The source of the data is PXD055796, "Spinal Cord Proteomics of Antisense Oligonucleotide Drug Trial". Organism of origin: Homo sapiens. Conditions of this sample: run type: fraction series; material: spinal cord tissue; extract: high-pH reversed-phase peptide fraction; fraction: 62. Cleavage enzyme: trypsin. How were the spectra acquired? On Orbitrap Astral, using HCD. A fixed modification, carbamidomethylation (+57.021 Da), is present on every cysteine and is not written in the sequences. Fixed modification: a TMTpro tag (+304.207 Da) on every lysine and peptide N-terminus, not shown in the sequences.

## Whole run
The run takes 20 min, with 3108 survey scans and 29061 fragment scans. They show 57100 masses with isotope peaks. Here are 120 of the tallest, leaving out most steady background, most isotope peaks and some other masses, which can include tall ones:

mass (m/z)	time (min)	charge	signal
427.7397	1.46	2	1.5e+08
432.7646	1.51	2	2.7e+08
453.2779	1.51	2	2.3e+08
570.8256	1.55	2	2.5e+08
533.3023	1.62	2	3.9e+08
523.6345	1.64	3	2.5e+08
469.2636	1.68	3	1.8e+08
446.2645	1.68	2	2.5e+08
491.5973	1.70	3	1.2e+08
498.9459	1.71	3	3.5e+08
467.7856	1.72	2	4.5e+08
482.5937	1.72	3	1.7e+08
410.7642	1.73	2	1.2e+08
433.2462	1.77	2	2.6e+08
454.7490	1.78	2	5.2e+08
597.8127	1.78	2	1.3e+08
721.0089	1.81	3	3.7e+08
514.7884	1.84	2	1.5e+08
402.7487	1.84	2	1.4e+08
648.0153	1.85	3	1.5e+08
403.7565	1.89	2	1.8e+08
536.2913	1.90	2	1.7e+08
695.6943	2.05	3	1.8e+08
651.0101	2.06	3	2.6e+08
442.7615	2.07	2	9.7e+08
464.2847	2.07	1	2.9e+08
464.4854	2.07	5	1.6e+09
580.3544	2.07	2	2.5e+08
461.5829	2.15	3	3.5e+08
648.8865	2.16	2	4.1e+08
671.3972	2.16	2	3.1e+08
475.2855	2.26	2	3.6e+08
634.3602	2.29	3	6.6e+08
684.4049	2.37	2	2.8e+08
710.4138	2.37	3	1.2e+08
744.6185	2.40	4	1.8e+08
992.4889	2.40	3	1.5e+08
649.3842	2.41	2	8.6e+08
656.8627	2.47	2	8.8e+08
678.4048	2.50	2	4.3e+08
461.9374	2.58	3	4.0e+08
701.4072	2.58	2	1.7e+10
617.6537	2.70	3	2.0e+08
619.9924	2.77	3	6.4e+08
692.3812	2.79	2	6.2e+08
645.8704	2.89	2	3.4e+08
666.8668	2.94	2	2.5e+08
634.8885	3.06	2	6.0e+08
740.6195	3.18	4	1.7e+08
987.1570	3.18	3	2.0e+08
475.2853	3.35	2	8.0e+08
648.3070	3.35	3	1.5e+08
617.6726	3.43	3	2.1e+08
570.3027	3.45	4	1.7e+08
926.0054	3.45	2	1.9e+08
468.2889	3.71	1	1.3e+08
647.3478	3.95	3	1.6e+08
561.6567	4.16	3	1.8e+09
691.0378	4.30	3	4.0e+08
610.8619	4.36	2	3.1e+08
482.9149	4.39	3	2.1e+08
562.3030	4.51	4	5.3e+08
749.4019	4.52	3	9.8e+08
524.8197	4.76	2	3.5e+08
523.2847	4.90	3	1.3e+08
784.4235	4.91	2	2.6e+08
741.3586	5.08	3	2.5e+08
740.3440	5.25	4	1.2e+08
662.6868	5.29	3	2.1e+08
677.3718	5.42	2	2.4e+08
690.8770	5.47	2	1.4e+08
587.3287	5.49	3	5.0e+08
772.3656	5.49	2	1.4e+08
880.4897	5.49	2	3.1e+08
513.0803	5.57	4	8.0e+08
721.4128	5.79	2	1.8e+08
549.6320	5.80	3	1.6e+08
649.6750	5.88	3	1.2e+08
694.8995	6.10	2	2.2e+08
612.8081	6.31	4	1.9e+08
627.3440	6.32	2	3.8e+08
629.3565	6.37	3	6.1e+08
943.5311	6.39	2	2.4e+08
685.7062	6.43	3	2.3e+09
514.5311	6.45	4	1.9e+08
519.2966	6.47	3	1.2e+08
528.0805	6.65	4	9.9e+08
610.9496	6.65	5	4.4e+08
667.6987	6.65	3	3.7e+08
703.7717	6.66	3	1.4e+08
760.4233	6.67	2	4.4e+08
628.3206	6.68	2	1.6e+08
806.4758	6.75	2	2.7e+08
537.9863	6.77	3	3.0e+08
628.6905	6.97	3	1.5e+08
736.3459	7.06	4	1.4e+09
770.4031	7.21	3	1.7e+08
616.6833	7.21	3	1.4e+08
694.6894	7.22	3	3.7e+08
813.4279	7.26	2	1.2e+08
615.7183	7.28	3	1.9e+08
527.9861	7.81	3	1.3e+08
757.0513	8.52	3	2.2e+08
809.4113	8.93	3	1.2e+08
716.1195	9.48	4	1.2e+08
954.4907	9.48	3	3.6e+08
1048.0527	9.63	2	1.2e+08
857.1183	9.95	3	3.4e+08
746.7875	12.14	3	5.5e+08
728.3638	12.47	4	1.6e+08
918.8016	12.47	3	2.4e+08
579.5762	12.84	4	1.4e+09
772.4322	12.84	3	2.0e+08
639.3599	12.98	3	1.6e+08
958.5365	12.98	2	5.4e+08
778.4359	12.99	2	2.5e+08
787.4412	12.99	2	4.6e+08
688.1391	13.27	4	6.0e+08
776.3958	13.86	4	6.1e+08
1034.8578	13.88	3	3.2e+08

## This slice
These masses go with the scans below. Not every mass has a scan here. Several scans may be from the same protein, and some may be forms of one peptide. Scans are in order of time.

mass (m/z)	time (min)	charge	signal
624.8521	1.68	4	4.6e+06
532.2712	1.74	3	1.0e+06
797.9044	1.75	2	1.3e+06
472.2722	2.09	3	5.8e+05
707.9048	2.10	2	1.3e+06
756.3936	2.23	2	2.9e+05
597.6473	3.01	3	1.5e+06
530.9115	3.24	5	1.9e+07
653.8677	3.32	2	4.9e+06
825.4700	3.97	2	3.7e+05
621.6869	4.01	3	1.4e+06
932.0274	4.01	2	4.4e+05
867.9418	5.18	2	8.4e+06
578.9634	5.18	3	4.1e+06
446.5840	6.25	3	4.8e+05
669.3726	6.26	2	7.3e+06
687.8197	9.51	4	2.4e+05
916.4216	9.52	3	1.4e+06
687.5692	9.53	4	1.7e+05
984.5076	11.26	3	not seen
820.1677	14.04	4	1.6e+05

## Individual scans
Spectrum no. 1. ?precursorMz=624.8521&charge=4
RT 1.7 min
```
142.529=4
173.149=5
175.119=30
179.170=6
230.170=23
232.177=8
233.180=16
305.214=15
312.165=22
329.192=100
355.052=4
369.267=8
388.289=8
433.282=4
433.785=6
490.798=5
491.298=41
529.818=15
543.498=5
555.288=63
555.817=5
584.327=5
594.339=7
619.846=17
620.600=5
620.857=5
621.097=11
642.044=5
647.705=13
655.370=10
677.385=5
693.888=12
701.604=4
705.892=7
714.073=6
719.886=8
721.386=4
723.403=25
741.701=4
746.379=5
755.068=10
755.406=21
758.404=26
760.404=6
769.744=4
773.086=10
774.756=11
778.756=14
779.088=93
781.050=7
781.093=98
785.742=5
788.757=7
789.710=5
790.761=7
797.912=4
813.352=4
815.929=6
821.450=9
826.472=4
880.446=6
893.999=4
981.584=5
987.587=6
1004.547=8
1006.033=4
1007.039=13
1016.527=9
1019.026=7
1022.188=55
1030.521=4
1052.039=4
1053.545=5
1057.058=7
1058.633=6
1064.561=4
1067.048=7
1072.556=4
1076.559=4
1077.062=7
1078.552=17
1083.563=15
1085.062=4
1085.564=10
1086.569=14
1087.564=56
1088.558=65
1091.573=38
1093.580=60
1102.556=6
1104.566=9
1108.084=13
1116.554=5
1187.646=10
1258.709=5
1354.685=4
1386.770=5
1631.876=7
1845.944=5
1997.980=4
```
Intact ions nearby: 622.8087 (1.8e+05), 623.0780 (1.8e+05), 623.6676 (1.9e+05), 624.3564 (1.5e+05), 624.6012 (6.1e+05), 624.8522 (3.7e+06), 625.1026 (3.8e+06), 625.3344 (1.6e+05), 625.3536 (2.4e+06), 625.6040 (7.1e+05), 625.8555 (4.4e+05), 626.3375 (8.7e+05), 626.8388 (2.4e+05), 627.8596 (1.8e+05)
Possible identities: {"KEDEGAAEAKPEPGR": 0.99}
What each peak is:
y1: 175.12
y3: 329.19
y5: 555.29
y6: 987.59
y7: 1058.63
y7^2: 529.82
y8^2: 594.34
y9: 1258.71
y11: 1386.77
y11^2: 693.89
y12^2: 758.40
y13^2: 815.93
y14^2: 880.45
b1^2: 369.27
b2^2: 433.79
b3: 981.58
b3^2: 491.30
b4^2: 555.82
b5^2: 584.33
b6^2: 619.85
b7^2: 655.37
b8^2: 719.89
b9^2: 755.41
b12^3: 723.40
b14^3: 774.76
y3-17: 312.17
y9-18^2: 620.86
precursor-17^4: 620.60
intact tag: 305.21

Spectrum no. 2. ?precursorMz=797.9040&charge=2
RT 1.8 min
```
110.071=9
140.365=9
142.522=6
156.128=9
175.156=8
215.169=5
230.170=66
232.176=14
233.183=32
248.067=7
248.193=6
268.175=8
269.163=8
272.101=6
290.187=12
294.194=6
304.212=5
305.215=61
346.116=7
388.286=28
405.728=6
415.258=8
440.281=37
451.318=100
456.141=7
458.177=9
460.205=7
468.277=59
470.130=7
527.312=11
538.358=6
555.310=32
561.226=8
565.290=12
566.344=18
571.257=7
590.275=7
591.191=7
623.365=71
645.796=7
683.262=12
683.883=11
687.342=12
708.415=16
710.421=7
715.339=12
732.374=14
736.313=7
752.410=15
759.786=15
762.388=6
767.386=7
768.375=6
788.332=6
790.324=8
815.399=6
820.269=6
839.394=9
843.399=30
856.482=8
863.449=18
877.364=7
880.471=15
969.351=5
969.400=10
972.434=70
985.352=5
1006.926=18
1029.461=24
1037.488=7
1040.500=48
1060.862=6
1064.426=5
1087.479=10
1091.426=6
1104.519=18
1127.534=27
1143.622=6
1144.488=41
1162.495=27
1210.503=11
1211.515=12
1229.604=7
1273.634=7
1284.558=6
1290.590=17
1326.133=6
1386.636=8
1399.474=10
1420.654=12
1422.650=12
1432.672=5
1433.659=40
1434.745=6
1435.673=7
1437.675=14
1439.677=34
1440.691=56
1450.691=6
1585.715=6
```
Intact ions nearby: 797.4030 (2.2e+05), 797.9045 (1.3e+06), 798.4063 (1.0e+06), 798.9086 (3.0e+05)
Possible identities: {"YSCQEGDK": 0.99}
What each peak is:
y1: 451.32
y2: 566.34
y3: 623.37
y4: 752.41
y5: 880.47
y6: 1040.50
y7: 1127.53
b1: 468.28
b2: 555.31
b3: 715.34
b4: 843.40
b5: 972.43
b6: 1029.46
b7: 1144.49
y5-17: 863.45
a1: 440.28
a2: 527.31
a3: 687.34
a4: 815.40
intact tag: 305.22

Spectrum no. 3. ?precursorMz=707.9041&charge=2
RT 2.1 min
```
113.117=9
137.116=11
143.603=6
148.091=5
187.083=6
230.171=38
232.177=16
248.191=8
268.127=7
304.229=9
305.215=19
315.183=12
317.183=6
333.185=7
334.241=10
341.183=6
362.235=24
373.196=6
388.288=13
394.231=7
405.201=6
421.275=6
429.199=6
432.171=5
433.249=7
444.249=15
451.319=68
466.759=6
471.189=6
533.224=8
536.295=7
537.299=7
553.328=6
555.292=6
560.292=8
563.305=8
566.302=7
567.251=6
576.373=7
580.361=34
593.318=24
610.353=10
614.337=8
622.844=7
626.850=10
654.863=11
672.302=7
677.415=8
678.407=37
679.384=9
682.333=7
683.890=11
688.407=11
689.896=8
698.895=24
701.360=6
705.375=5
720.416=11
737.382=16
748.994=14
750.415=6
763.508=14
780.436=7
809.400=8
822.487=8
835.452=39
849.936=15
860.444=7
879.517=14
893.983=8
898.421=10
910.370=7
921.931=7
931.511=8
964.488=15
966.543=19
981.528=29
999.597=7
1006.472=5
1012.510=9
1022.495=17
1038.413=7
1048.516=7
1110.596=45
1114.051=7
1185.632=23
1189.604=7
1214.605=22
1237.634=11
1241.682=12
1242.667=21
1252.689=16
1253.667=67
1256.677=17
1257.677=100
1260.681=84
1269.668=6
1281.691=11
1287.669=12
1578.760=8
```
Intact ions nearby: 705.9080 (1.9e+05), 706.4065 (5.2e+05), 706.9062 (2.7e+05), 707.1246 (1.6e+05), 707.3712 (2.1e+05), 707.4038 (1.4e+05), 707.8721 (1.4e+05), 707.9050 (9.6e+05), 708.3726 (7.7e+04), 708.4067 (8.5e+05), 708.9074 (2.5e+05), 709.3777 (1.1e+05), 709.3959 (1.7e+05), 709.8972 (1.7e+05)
Possible identities: {"GSSGLEEK": 0.99}
What each peak is:
y1: 451.32
y2: 580.36
y4: 822.49
y5: 879.52
y6: 966.54
b1: 362.24
b3: 536.30
b4: 593.32
b6: 835.45
b7: 964.49
a1: 334.24
a2: 421.28
precursor-18^2: 698.90
internal-GLEE: 429.20
intact tag: 305.22

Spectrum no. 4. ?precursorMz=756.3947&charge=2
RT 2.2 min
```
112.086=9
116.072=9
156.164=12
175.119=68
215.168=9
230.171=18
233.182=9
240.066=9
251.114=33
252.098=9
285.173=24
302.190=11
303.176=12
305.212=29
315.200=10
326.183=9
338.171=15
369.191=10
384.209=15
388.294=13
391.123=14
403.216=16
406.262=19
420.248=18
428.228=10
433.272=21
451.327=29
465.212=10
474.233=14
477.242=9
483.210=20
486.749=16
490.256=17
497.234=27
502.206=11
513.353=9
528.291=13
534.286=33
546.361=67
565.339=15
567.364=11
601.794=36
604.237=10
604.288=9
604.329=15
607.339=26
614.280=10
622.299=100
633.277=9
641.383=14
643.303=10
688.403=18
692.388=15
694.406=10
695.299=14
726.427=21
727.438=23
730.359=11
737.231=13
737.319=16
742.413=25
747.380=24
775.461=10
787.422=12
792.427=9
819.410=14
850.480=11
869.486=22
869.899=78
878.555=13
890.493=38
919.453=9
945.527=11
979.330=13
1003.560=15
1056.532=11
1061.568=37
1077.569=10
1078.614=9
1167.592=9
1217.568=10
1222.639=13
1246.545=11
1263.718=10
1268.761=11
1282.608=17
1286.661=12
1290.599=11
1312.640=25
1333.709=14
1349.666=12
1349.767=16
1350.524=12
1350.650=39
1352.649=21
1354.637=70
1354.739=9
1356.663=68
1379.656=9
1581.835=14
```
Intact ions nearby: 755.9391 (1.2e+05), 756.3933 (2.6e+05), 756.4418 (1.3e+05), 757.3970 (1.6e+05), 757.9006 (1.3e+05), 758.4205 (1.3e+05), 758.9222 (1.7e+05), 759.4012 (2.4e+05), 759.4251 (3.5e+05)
Possible identities: {"QLTQDMSTQR": 0.99}
What each peak is:
y1: 175.12
y2: 303.18
y5: 622.30
y6: 737.32
b1: 433.27
b2: 546.36
b4: 775.46
b5: 890.49
y4-17: 474.23
y5-18: 604.29
precursor-18^2: 747.38
Imm-R-17: 112.09
intact tag: 305.21

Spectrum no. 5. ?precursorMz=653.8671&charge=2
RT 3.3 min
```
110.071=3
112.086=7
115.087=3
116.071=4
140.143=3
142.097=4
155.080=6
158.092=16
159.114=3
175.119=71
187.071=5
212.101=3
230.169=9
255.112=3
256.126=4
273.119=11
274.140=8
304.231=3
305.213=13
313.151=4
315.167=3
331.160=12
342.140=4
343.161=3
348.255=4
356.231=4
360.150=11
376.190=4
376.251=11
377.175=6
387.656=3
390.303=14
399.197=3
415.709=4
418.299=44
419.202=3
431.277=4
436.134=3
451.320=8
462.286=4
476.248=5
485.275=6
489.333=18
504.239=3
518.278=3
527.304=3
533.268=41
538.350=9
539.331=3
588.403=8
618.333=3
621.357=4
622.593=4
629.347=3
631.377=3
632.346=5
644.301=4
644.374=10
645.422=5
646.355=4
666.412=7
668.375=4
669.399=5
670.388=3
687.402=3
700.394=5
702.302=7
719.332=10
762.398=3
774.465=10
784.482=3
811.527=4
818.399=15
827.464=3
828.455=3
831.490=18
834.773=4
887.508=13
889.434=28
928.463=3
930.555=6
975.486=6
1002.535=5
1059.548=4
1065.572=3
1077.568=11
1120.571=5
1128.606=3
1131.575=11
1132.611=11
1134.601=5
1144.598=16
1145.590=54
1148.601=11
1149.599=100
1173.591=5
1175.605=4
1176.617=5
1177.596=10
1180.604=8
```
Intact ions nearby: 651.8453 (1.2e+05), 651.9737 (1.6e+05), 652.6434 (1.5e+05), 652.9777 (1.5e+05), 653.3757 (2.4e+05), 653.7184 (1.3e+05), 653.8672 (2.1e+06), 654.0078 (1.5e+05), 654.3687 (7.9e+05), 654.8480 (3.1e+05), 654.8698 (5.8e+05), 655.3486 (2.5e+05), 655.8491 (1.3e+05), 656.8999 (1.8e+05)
Possible identities: {"IAVGEGVSDR": 0.99}
What each peak is:
y1: 175.12
y3: 377.18
y4: 476.25
y5: 533.27
y7: 719.33
y8: 818.40
y9: 889.43
b1: 418.30
b2: 489.33
b3: 588.40
b4: 645.42
b5: 774.47
b6: 831.49
b7: 930.56
b9: 1132.61
y1-17: 158.09
y2-17: 273.12
y3-17: 360.15
y6-18: 644.30
y7-17: 702.30
a1: 390.30
internal-VGEG: 343.16
Imm-R-17: 112.09
intact tag: 305.21

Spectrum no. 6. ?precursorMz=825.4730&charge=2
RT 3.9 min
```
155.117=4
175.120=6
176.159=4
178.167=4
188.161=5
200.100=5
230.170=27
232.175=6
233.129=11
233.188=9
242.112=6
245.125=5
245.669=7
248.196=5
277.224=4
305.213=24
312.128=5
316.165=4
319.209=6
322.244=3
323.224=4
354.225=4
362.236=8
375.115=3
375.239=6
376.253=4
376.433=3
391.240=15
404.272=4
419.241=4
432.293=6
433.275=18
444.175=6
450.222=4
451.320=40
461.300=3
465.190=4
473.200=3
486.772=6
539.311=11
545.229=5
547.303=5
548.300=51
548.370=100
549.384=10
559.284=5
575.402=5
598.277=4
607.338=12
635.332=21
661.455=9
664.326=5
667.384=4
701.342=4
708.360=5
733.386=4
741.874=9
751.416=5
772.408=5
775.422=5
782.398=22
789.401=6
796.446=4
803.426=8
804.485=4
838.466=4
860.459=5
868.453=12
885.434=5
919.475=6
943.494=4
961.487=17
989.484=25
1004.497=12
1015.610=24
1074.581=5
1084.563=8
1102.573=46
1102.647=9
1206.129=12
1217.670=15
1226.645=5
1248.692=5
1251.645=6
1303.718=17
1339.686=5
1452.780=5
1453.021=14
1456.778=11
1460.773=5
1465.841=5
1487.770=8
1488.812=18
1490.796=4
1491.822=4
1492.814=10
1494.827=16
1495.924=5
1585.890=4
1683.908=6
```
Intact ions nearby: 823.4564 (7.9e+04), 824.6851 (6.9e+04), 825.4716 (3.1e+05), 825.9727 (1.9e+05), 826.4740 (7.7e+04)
Possible identities: {"QDSPAGELPK": 0.99}
What each peak is:
y1: 451.32
y2: 548.37
y3: 661.46
y7: 1015.61
y8: 1102.65
y9: 1217.67
b1: 433.28
b2: 548.30
b3: 635.33
b5: 803.43
b7: 989.48
b8: 1102.57
b8-18: 1084.56
a3: 607.34
a5: 775.42
a7: 961.49
a8: 1074.58
intact tag: 305.21

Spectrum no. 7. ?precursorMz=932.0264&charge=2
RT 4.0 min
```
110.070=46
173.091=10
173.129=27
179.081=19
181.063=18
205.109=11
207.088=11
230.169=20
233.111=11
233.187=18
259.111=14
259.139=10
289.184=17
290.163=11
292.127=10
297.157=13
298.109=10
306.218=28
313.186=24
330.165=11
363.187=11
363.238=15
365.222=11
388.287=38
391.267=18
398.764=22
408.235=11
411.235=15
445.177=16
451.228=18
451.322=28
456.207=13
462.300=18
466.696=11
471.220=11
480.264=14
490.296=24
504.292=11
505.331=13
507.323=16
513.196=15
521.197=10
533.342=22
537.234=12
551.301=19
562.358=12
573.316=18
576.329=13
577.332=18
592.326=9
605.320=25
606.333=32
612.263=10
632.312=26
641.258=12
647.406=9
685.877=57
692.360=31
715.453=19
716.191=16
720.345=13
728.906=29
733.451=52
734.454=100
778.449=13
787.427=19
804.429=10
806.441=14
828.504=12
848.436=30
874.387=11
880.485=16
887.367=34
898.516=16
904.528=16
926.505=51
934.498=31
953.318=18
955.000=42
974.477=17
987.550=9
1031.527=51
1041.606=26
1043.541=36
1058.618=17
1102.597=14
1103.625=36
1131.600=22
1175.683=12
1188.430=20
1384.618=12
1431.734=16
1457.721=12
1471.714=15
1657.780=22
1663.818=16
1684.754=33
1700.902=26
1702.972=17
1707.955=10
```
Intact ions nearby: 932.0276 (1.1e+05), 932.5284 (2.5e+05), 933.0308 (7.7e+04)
Possible identities: {"GQDSIEPVPGQK": 0.99}
What each peak is:
y1: 451.32
y4: 733.45
y7: 1058.62
b2: 490.30
b3: 605.32
b4: 692.36
b6: 934.50
b7: 1031.53
y2-17: 562.36
y7-17: 1041.61
b5-18: 787.43
a2: 462.30
a3: 577.33

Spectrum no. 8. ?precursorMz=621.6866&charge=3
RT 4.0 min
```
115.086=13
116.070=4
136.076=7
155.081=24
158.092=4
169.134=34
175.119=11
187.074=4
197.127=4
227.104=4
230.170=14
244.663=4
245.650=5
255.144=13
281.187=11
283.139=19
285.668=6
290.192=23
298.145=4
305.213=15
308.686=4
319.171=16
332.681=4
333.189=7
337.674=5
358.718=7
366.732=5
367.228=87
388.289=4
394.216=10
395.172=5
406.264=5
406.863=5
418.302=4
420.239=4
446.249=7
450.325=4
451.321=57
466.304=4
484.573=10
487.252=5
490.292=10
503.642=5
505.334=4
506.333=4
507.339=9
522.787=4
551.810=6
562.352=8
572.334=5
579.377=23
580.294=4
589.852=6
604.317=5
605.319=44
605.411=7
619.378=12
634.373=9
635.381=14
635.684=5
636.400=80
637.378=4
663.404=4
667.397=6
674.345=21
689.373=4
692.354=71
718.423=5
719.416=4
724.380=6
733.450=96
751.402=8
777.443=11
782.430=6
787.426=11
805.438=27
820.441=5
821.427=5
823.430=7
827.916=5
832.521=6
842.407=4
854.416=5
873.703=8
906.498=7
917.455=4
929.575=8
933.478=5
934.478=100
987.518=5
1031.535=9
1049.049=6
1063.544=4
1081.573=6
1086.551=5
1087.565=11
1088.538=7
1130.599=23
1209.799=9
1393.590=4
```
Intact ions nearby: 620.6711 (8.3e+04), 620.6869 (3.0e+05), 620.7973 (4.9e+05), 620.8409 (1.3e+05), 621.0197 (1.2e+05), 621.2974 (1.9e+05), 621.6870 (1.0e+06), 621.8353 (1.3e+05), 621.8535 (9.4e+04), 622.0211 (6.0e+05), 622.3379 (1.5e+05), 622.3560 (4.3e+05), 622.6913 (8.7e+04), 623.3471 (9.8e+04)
The same neutral mass as scan 7, in a different charge state and at about the same time. Recurring here: scan 7's b2, b3, b4, b6, b7, y1 and y4.
Possible identities: {"GQDSIEPVPGQK": 0.99}
What each peak is:
y1: 451.32
y2: 579.38
y2^2: 290.19
y3: 636.40
y4: 733.45
y4^2: 367.23
y5: 832.52
y6: 929.58
y11^2: 751.40
b2: 490.29
b3: 605.32
b4: 692.35
b5: 805.44
b6: 934.48
b7: 1031.54
b8: 1130.60
y2-17: 562.35
y3-17: 619.38
y4-17^2: 358.72
b4-18: 674.35
b5-18: 787.43
b6-17: 917.46
a5: 777.44
internal-PG: 155.08
internal-PV-28: 169.13
internal-PV: 197.13
internal-EP: 227.10
internal-PGQ: 283.14
intact tag: 305.21

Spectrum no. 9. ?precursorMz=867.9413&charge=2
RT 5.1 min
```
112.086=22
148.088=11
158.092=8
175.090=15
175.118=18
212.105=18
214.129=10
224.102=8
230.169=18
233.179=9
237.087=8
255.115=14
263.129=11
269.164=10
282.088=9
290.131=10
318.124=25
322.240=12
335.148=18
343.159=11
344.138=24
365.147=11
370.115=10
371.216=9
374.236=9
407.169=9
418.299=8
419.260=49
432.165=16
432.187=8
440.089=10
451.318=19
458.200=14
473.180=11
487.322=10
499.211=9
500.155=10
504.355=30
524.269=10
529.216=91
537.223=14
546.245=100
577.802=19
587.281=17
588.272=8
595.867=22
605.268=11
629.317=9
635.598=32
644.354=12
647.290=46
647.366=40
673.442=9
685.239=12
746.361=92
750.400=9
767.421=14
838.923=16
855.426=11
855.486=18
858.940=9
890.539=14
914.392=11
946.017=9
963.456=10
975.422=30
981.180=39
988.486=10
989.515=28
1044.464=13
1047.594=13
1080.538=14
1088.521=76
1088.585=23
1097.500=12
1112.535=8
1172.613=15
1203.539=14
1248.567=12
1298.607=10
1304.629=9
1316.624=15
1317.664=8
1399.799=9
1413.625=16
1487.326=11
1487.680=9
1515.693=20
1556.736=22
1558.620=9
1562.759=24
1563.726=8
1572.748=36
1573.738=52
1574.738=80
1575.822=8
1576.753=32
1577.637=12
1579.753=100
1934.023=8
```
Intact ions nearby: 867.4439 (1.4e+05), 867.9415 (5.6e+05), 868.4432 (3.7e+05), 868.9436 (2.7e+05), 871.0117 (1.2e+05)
Possible identities: {"NIDINDVTPNCR": 0.99}
What each peak is:
y1: 175.12
y2: 335.15
y4: 546.25
y5: 647.29
y6: 746.36
y8: 975.42
y9: 1088.52
y10: 1203.54
y11: 1316.62
b1: 419.26
b3: 647.37
b6: 989.52
b7: 1088.59
y1-17: 158.09
y2-17: 318.12
y3-17: 432.17
y4-17: 529.22
y11-18: 1298.61
b8-17: 1172.61
precursor-18^2: 858.94
internal-DIN: 343.16
internal-TPNC: 473.18
Imm-R-17: 112.09

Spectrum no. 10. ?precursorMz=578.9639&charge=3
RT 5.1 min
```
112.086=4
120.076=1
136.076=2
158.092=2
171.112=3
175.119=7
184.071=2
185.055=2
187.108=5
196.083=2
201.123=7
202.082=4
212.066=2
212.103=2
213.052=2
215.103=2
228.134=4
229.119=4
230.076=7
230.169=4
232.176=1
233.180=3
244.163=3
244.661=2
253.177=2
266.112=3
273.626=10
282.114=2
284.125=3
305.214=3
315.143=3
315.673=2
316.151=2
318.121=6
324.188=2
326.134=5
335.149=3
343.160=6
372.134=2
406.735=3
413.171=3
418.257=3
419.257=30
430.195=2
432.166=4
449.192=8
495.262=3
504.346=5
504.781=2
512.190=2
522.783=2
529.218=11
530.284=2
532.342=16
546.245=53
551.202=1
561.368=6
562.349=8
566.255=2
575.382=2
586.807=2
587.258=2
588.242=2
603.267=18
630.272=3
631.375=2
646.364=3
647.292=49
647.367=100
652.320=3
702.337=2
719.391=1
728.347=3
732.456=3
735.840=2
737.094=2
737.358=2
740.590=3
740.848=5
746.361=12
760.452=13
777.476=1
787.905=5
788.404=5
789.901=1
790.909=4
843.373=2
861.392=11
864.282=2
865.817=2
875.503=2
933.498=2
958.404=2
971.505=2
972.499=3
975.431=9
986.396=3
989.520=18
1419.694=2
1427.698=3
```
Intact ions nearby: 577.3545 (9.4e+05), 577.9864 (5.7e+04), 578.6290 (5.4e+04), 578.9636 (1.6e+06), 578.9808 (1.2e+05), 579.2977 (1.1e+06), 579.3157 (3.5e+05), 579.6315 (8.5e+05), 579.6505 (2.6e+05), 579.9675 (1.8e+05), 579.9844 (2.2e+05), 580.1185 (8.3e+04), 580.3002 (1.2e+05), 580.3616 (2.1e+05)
The same neutral mass as scan 9, at another charge and at about the same time. Recurring here: that scan's b3, b6, y1, y2, y4, y5, y6 and y8.
Possible identities: {"NIDINDVTPNCR": 0.99}
What each peak is:
y1: 175.12
y2: 335.15
y3: 449.19
y4: 546.25
y4^2: 273.63
y5: 647.29
y6: 746.36
y7: 861.39
y8: 975.43
b1: 419.26
b2: 532.34
b3: 647.37
b4: 760.45
b6: 989.52
y1-17: 158.09
y2-17: 318.12
y3-17: 432.17
y4-17: 529.22
y5-17: 630.27
y5-18^2: 315.14
y6-18: 728.35
y7-18: 843.37
y8-17: 958.40
b6-18: 971.51
b6-17: 972.50
a2: 504.35
a4: 732.46
internal-DV-28: 187.11
internal-VT: 201.12
internal-ND-28: 202.08
internal-PN: 212.10
internal-DV: 215.10
internal-IN: 228.13
internal-ID: 229.12
internal-ND: 230.08
internal-DVT: 316.15
internal-DIN: 343.16
internal-PNC: 372.13
internal-NDVT: 430.20
Imm-R-17: 112.09
intact tag: 305.21

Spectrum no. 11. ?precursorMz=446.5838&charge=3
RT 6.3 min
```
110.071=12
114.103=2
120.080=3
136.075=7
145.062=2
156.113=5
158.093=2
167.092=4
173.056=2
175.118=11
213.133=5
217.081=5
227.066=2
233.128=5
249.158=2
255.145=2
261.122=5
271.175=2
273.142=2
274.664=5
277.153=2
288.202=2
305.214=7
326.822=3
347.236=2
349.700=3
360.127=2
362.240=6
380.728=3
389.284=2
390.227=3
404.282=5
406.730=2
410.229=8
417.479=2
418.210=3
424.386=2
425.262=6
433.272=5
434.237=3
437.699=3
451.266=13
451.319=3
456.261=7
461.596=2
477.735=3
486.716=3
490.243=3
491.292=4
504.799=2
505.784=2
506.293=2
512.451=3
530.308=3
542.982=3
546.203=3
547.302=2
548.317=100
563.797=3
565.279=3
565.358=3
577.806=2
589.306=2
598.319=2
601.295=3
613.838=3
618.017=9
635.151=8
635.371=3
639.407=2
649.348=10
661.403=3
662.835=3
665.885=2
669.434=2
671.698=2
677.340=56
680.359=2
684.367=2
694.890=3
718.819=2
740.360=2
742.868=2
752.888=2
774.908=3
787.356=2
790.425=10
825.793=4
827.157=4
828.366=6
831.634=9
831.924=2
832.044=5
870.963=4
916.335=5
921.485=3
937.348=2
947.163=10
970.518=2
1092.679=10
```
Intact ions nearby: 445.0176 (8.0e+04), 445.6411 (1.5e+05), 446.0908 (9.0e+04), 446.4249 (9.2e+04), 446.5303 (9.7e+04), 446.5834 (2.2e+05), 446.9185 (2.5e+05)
Possible identities: {"GADELPYLR": 0.99}
What each peak is:
y1: 175.12
y2: 288.20
y3: 451.27
y4: 548.32
y4^2: 274.66
y5: 661.40
b1: 362.24
b2: 433.27
b4: 677.34
b5: 790.43
y1-17: 158.09
y2-17: 271.18
y3-17: 434.24
y4-18: 530.31
a4: 649.35
internal-PY-28: 233.13
internal-YL-28: 249.16
internal-PY: 261.12
internal-YL: 277.15
Imm-Y: 136.08
intact tag: 305.21

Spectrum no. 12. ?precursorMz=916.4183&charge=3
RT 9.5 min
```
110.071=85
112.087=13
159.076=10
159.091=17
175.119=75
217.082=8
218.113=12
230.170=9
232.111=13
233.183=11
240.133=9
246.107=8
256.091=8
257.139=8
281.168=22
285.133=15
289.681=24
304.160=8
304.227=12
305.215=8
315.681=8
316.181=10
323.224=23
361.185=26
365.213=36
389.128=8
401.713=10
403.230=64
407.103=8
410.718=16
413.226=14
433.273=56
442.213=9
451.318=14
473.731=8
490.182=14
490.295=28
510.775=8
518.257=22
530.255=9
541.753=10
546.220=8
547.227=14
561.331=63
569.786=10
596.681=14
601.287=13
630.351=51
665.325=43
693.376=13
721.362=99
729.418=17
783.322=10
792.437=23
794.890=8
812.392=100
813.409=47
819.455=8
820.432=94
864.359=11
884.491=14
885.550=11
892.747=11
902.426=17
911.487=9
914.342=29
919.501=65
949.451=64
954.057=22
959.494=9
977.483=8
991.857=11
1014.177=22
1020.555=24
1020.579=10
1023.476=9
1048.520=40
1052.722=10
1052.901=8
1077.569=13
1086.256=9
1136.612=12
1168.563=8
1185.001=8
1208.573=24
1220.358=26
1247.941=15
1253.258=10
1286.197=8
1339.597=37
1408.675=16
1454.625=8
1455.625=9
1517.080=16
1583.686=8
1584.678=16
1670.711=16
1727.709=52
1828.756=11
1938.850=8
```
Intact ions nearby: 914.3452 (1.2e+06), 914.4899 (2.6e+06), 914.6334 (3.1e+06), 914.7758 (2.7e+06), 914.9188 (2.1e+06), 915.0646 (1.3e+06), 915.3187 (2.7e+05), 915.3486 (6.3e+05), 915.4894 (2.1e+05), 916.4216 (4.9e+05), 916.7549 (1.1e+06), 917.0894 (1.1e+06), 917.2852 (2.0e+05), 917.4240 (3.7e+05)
Possible identities: {"QGACVVTGSEDMCVHFFDVER": 0.90}
What each peak is:
y1: 175.12
y2: 304.16
y3: 403.23
y4: 518.26
y5: 665.33
y6: 812.39
y7: 949.45
y8: 1048.52
y10: 1339.60
y11: 1454.63
y13: 1670.71
y14: 1727.71
y14^2: 864.36
y15: 1828.76
b1: 433.27
b2: 490.30
b3: 561.33
b4: 721.36
b5: 820.43
b6: 919.50
b7: 1020.56
b8: 1077.57
b11: 1408.68
y12-18^2: 783.32
a5: 792.44
internal-TG: 159.08
internal-SE: 217.08
internal-TGS: 246.11
internal-HF-28: 257.14
internal-HF: 285.13
internal-GSED: 389.13
internal-DMC: 407.10
internal-HFFD: 547.23
Imm-H: 110.07
Imm-R-17: 112.09
intact tag: 305.22
y11 isotope: 1455.63

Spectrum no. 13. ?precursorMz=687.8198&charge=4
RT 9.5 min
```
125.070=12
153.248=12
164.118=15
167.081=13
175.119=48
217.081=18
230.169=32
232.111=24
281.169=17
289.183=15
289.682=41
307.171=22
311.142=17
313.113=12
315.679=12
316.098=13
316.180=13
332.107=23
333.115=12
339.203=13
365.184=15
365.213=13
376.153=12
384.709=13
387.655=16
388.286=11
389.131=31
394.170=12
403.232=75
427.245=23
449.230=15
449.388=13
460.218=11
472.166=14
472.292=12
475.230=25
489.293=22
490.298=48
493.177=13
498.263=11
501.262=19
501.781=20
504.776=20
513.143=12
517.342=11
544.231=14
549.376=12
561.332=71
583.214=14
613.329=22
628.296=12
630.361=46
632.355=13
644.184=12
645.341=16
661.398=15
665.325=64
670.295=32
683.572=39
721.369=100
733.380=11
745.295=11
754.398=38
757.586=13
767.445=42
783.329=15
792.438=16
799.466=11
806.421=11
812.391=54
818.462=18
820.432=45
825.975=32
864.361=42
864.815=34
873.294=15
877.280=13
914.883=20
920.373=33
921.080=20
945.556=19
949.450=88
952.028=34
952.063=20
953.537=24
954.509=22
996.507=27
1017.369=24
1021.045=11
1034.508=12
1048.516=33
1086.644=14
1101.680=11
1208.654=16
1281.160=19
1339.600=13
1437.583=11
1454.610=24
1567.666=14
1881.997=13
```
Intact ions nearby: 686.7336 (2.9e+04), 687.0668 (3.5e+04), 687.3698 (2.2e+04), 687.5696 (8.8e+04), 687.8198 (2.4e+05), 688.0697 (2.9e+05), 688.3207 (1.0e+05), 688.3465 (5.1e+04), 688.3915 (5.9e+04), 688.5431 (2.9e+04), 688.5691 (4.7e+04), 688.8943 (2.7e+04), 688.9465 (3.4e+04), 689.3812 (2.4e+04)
Possible identities: {"QGACVVTGSEDMCVHFFDVER isolated at M+1": 0.99}
What each peak is:
y1: 175.12
y3: 403.23
y5: 665.33
y6: 812.39
y7: 949.45
y7^2: 475.23
y8: 1048.52
y10: 1339.60
y10^2: 670.30
y11: 1454.61
y14^2: 864.36
y15^2: 914.88
b2: 490.30
b3: 561.33
b4: 721.37
b5: 820.43
y11-17: 1437.58
y12-18^2: 783.33
b2-18: 472.29
a5: 792.44
internal-SED: 332.11
internal-GSED: 389.13
internal-CVHF: 544.23

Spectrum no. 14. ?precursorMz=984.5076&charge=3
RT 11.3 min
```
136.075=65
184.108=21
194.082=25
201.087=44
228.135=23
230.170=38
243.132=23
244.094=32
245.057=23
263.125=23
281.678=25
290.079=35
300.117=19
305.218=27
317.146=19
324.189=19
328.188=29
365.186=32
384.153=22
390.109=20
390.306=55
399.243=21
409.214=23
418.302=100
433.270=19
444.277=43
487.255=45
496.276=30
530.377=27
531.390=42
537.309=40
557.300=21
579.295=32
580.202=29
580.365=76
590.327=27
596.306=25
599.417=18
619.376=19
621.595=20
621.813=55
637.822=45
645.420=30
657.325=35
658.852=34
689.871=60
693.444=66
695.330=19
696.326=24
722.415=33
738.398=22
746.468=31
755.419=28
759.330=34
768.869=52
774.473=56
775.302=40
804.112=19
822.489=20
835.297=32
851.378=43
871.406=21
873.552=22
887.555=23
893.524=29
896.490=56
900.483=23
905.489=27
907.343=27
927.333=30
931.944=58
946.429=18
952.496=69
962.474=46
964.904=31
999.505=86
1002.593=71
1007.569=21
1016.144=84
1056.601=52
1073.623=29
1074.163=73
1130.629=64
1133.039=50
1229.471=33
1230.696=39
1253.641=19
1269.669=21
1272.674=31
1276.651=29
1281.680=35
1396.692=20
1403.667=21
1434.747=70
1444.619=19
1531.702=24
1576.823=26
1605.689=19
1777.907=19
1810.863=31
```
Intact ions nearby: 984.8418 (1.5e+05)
Possible identities: {"ILNEIDAGVCEEM[Oxidation]TYAEIEK": 0.90}
What each peak is:
y2: 580.37
y3: 693.44
y4: 822.49
y5: 893.52
y6: 1056.60
b1: 418.30
b2: 531.39
b3: 645.42
b4: 774.47
b5: 887.56
b6: 1002.59
b7: 1073.62
b8: 1130.63
y2-18^2: 281.68
a1: 390.31
internal-AGV: 228.14
internal-DAG: 244.09
Imm-Y: 136.08
intact tag: 305.22

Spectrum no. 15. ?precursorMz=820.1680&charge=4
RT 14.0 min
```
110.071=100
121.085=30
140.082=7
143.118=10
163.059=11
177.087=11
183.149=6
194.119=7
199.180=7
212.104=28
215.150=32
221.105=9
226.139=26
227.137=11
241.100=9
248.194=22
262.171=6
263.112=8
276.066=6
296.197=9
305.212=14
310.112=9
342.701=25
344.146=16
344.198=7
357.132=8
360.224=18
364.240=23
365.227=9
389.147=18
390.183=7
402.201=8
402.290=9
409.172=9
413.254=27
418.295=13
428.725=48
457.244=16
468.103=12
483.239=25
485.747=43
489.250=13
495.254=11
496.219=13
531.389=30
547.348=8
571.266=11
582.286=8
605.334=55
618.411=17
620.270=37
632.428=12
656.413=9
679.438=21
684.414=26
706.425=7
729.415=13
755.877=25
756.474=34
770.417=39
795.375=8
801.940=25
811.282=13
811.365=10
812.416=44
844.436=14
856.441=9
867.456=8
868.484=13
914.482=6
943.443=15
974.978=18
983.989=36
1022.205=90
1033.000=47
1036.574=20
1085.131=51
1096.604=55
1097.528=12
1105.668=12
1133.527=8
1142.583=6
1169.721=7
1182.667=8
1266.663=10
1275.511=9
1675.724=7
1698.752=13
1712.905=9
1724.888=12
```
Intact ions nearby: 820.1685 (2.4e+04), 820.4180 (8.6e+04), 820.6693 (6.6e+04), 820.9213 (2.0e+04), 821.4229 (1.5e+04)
Possible identities: {"LEHGDGGILDLDDILCDVADDKDR": 0.90}
What each peak is:
y10^2: 755.88
y11^2: 812.42
y14^2: 983.99
b1: 418.30
b2: 547.35
b3^2: 342.70
b5: 856.44
b5^2: 428.73
b6^2: 457.24
b7^2: 485.75
y14-18^2: 974.98
y15-17^2: 1033.00
a3: 656.41
internal-HGD: 310.11
internal-DLD: 344.15
internal-LCD: 389.15
Imm-H: 110.07
intact tag: 305.21

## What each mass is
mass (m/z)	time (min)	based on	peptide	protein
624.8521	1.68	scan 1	KEDEGAAEAKPEPGR	WNK2
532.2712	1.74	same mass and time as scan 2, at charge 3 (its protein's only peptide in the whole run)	YSCQEGDK	S100A2 (rests on one peptide)
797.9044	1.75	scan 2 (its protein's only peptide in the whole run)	YSCQEGDK	S100A2 (rests on one peptide)
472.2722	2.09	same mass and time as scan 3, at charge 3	GSSGLEEK	C6
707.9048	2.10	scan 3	GSSGLEEK	C6
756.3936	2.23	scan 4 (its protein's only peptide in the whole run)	QLTQDMSTQR	SMG1 (rests on one peptide)
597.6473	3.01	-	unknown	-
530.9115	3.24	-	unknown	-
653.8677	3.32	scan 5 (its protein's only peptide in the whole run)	IAVGEGVSDR	VAT1 (rests on one peptide)
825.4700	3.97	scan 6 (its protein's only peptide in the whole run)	QDSPAGELPK	MATN2 (rests on one peptide)
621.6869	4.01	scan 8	GQDSIEPVPGQK	EIF2B3
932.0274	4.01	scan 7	GQDSIEPVPGQK	EIF2B3
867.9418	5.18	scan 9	NIDINDVTPNCR	PSMC5
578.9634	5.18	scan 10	NIDINDVTPNCR	PSMC5
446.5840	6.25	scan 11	GADELPYLR	PFKFB2
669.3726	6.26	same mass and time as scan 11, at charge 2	GADELPYLR	PFKFB2
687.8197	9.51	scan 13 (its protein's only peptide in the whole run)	QGACVVTGSEDMCVHFFDVER isolated at M+1	WDR13 (rests on one peptide)
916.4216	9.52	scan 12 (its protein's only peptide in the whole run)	QGACVVTGSEDMCVHFFDVER	WDR13 (rests on one peptide)
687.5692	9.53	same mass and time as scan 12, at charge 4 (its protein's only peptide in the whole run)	QGACVVTGSEDMCVHFFDVER	WDR13 (rests on one peptide)
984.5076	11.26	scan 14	ILNEIDAGVCEEM[Oxidation]TYAEIEK	PFKFB2
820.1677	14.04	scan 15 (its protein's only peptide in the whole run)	LEHGDGGILDLDDILCDVADDKDR	PARD3 (rests on one peptide)

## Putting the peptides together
- Scans 11 and 14: 2 peptides of 6-phosphofructo-2-kinase/fructose-2,6-bisphosphatase 2 (PFKFB2, O60825). These scans cover residues 323-342 and 406-414 of its 505 residues.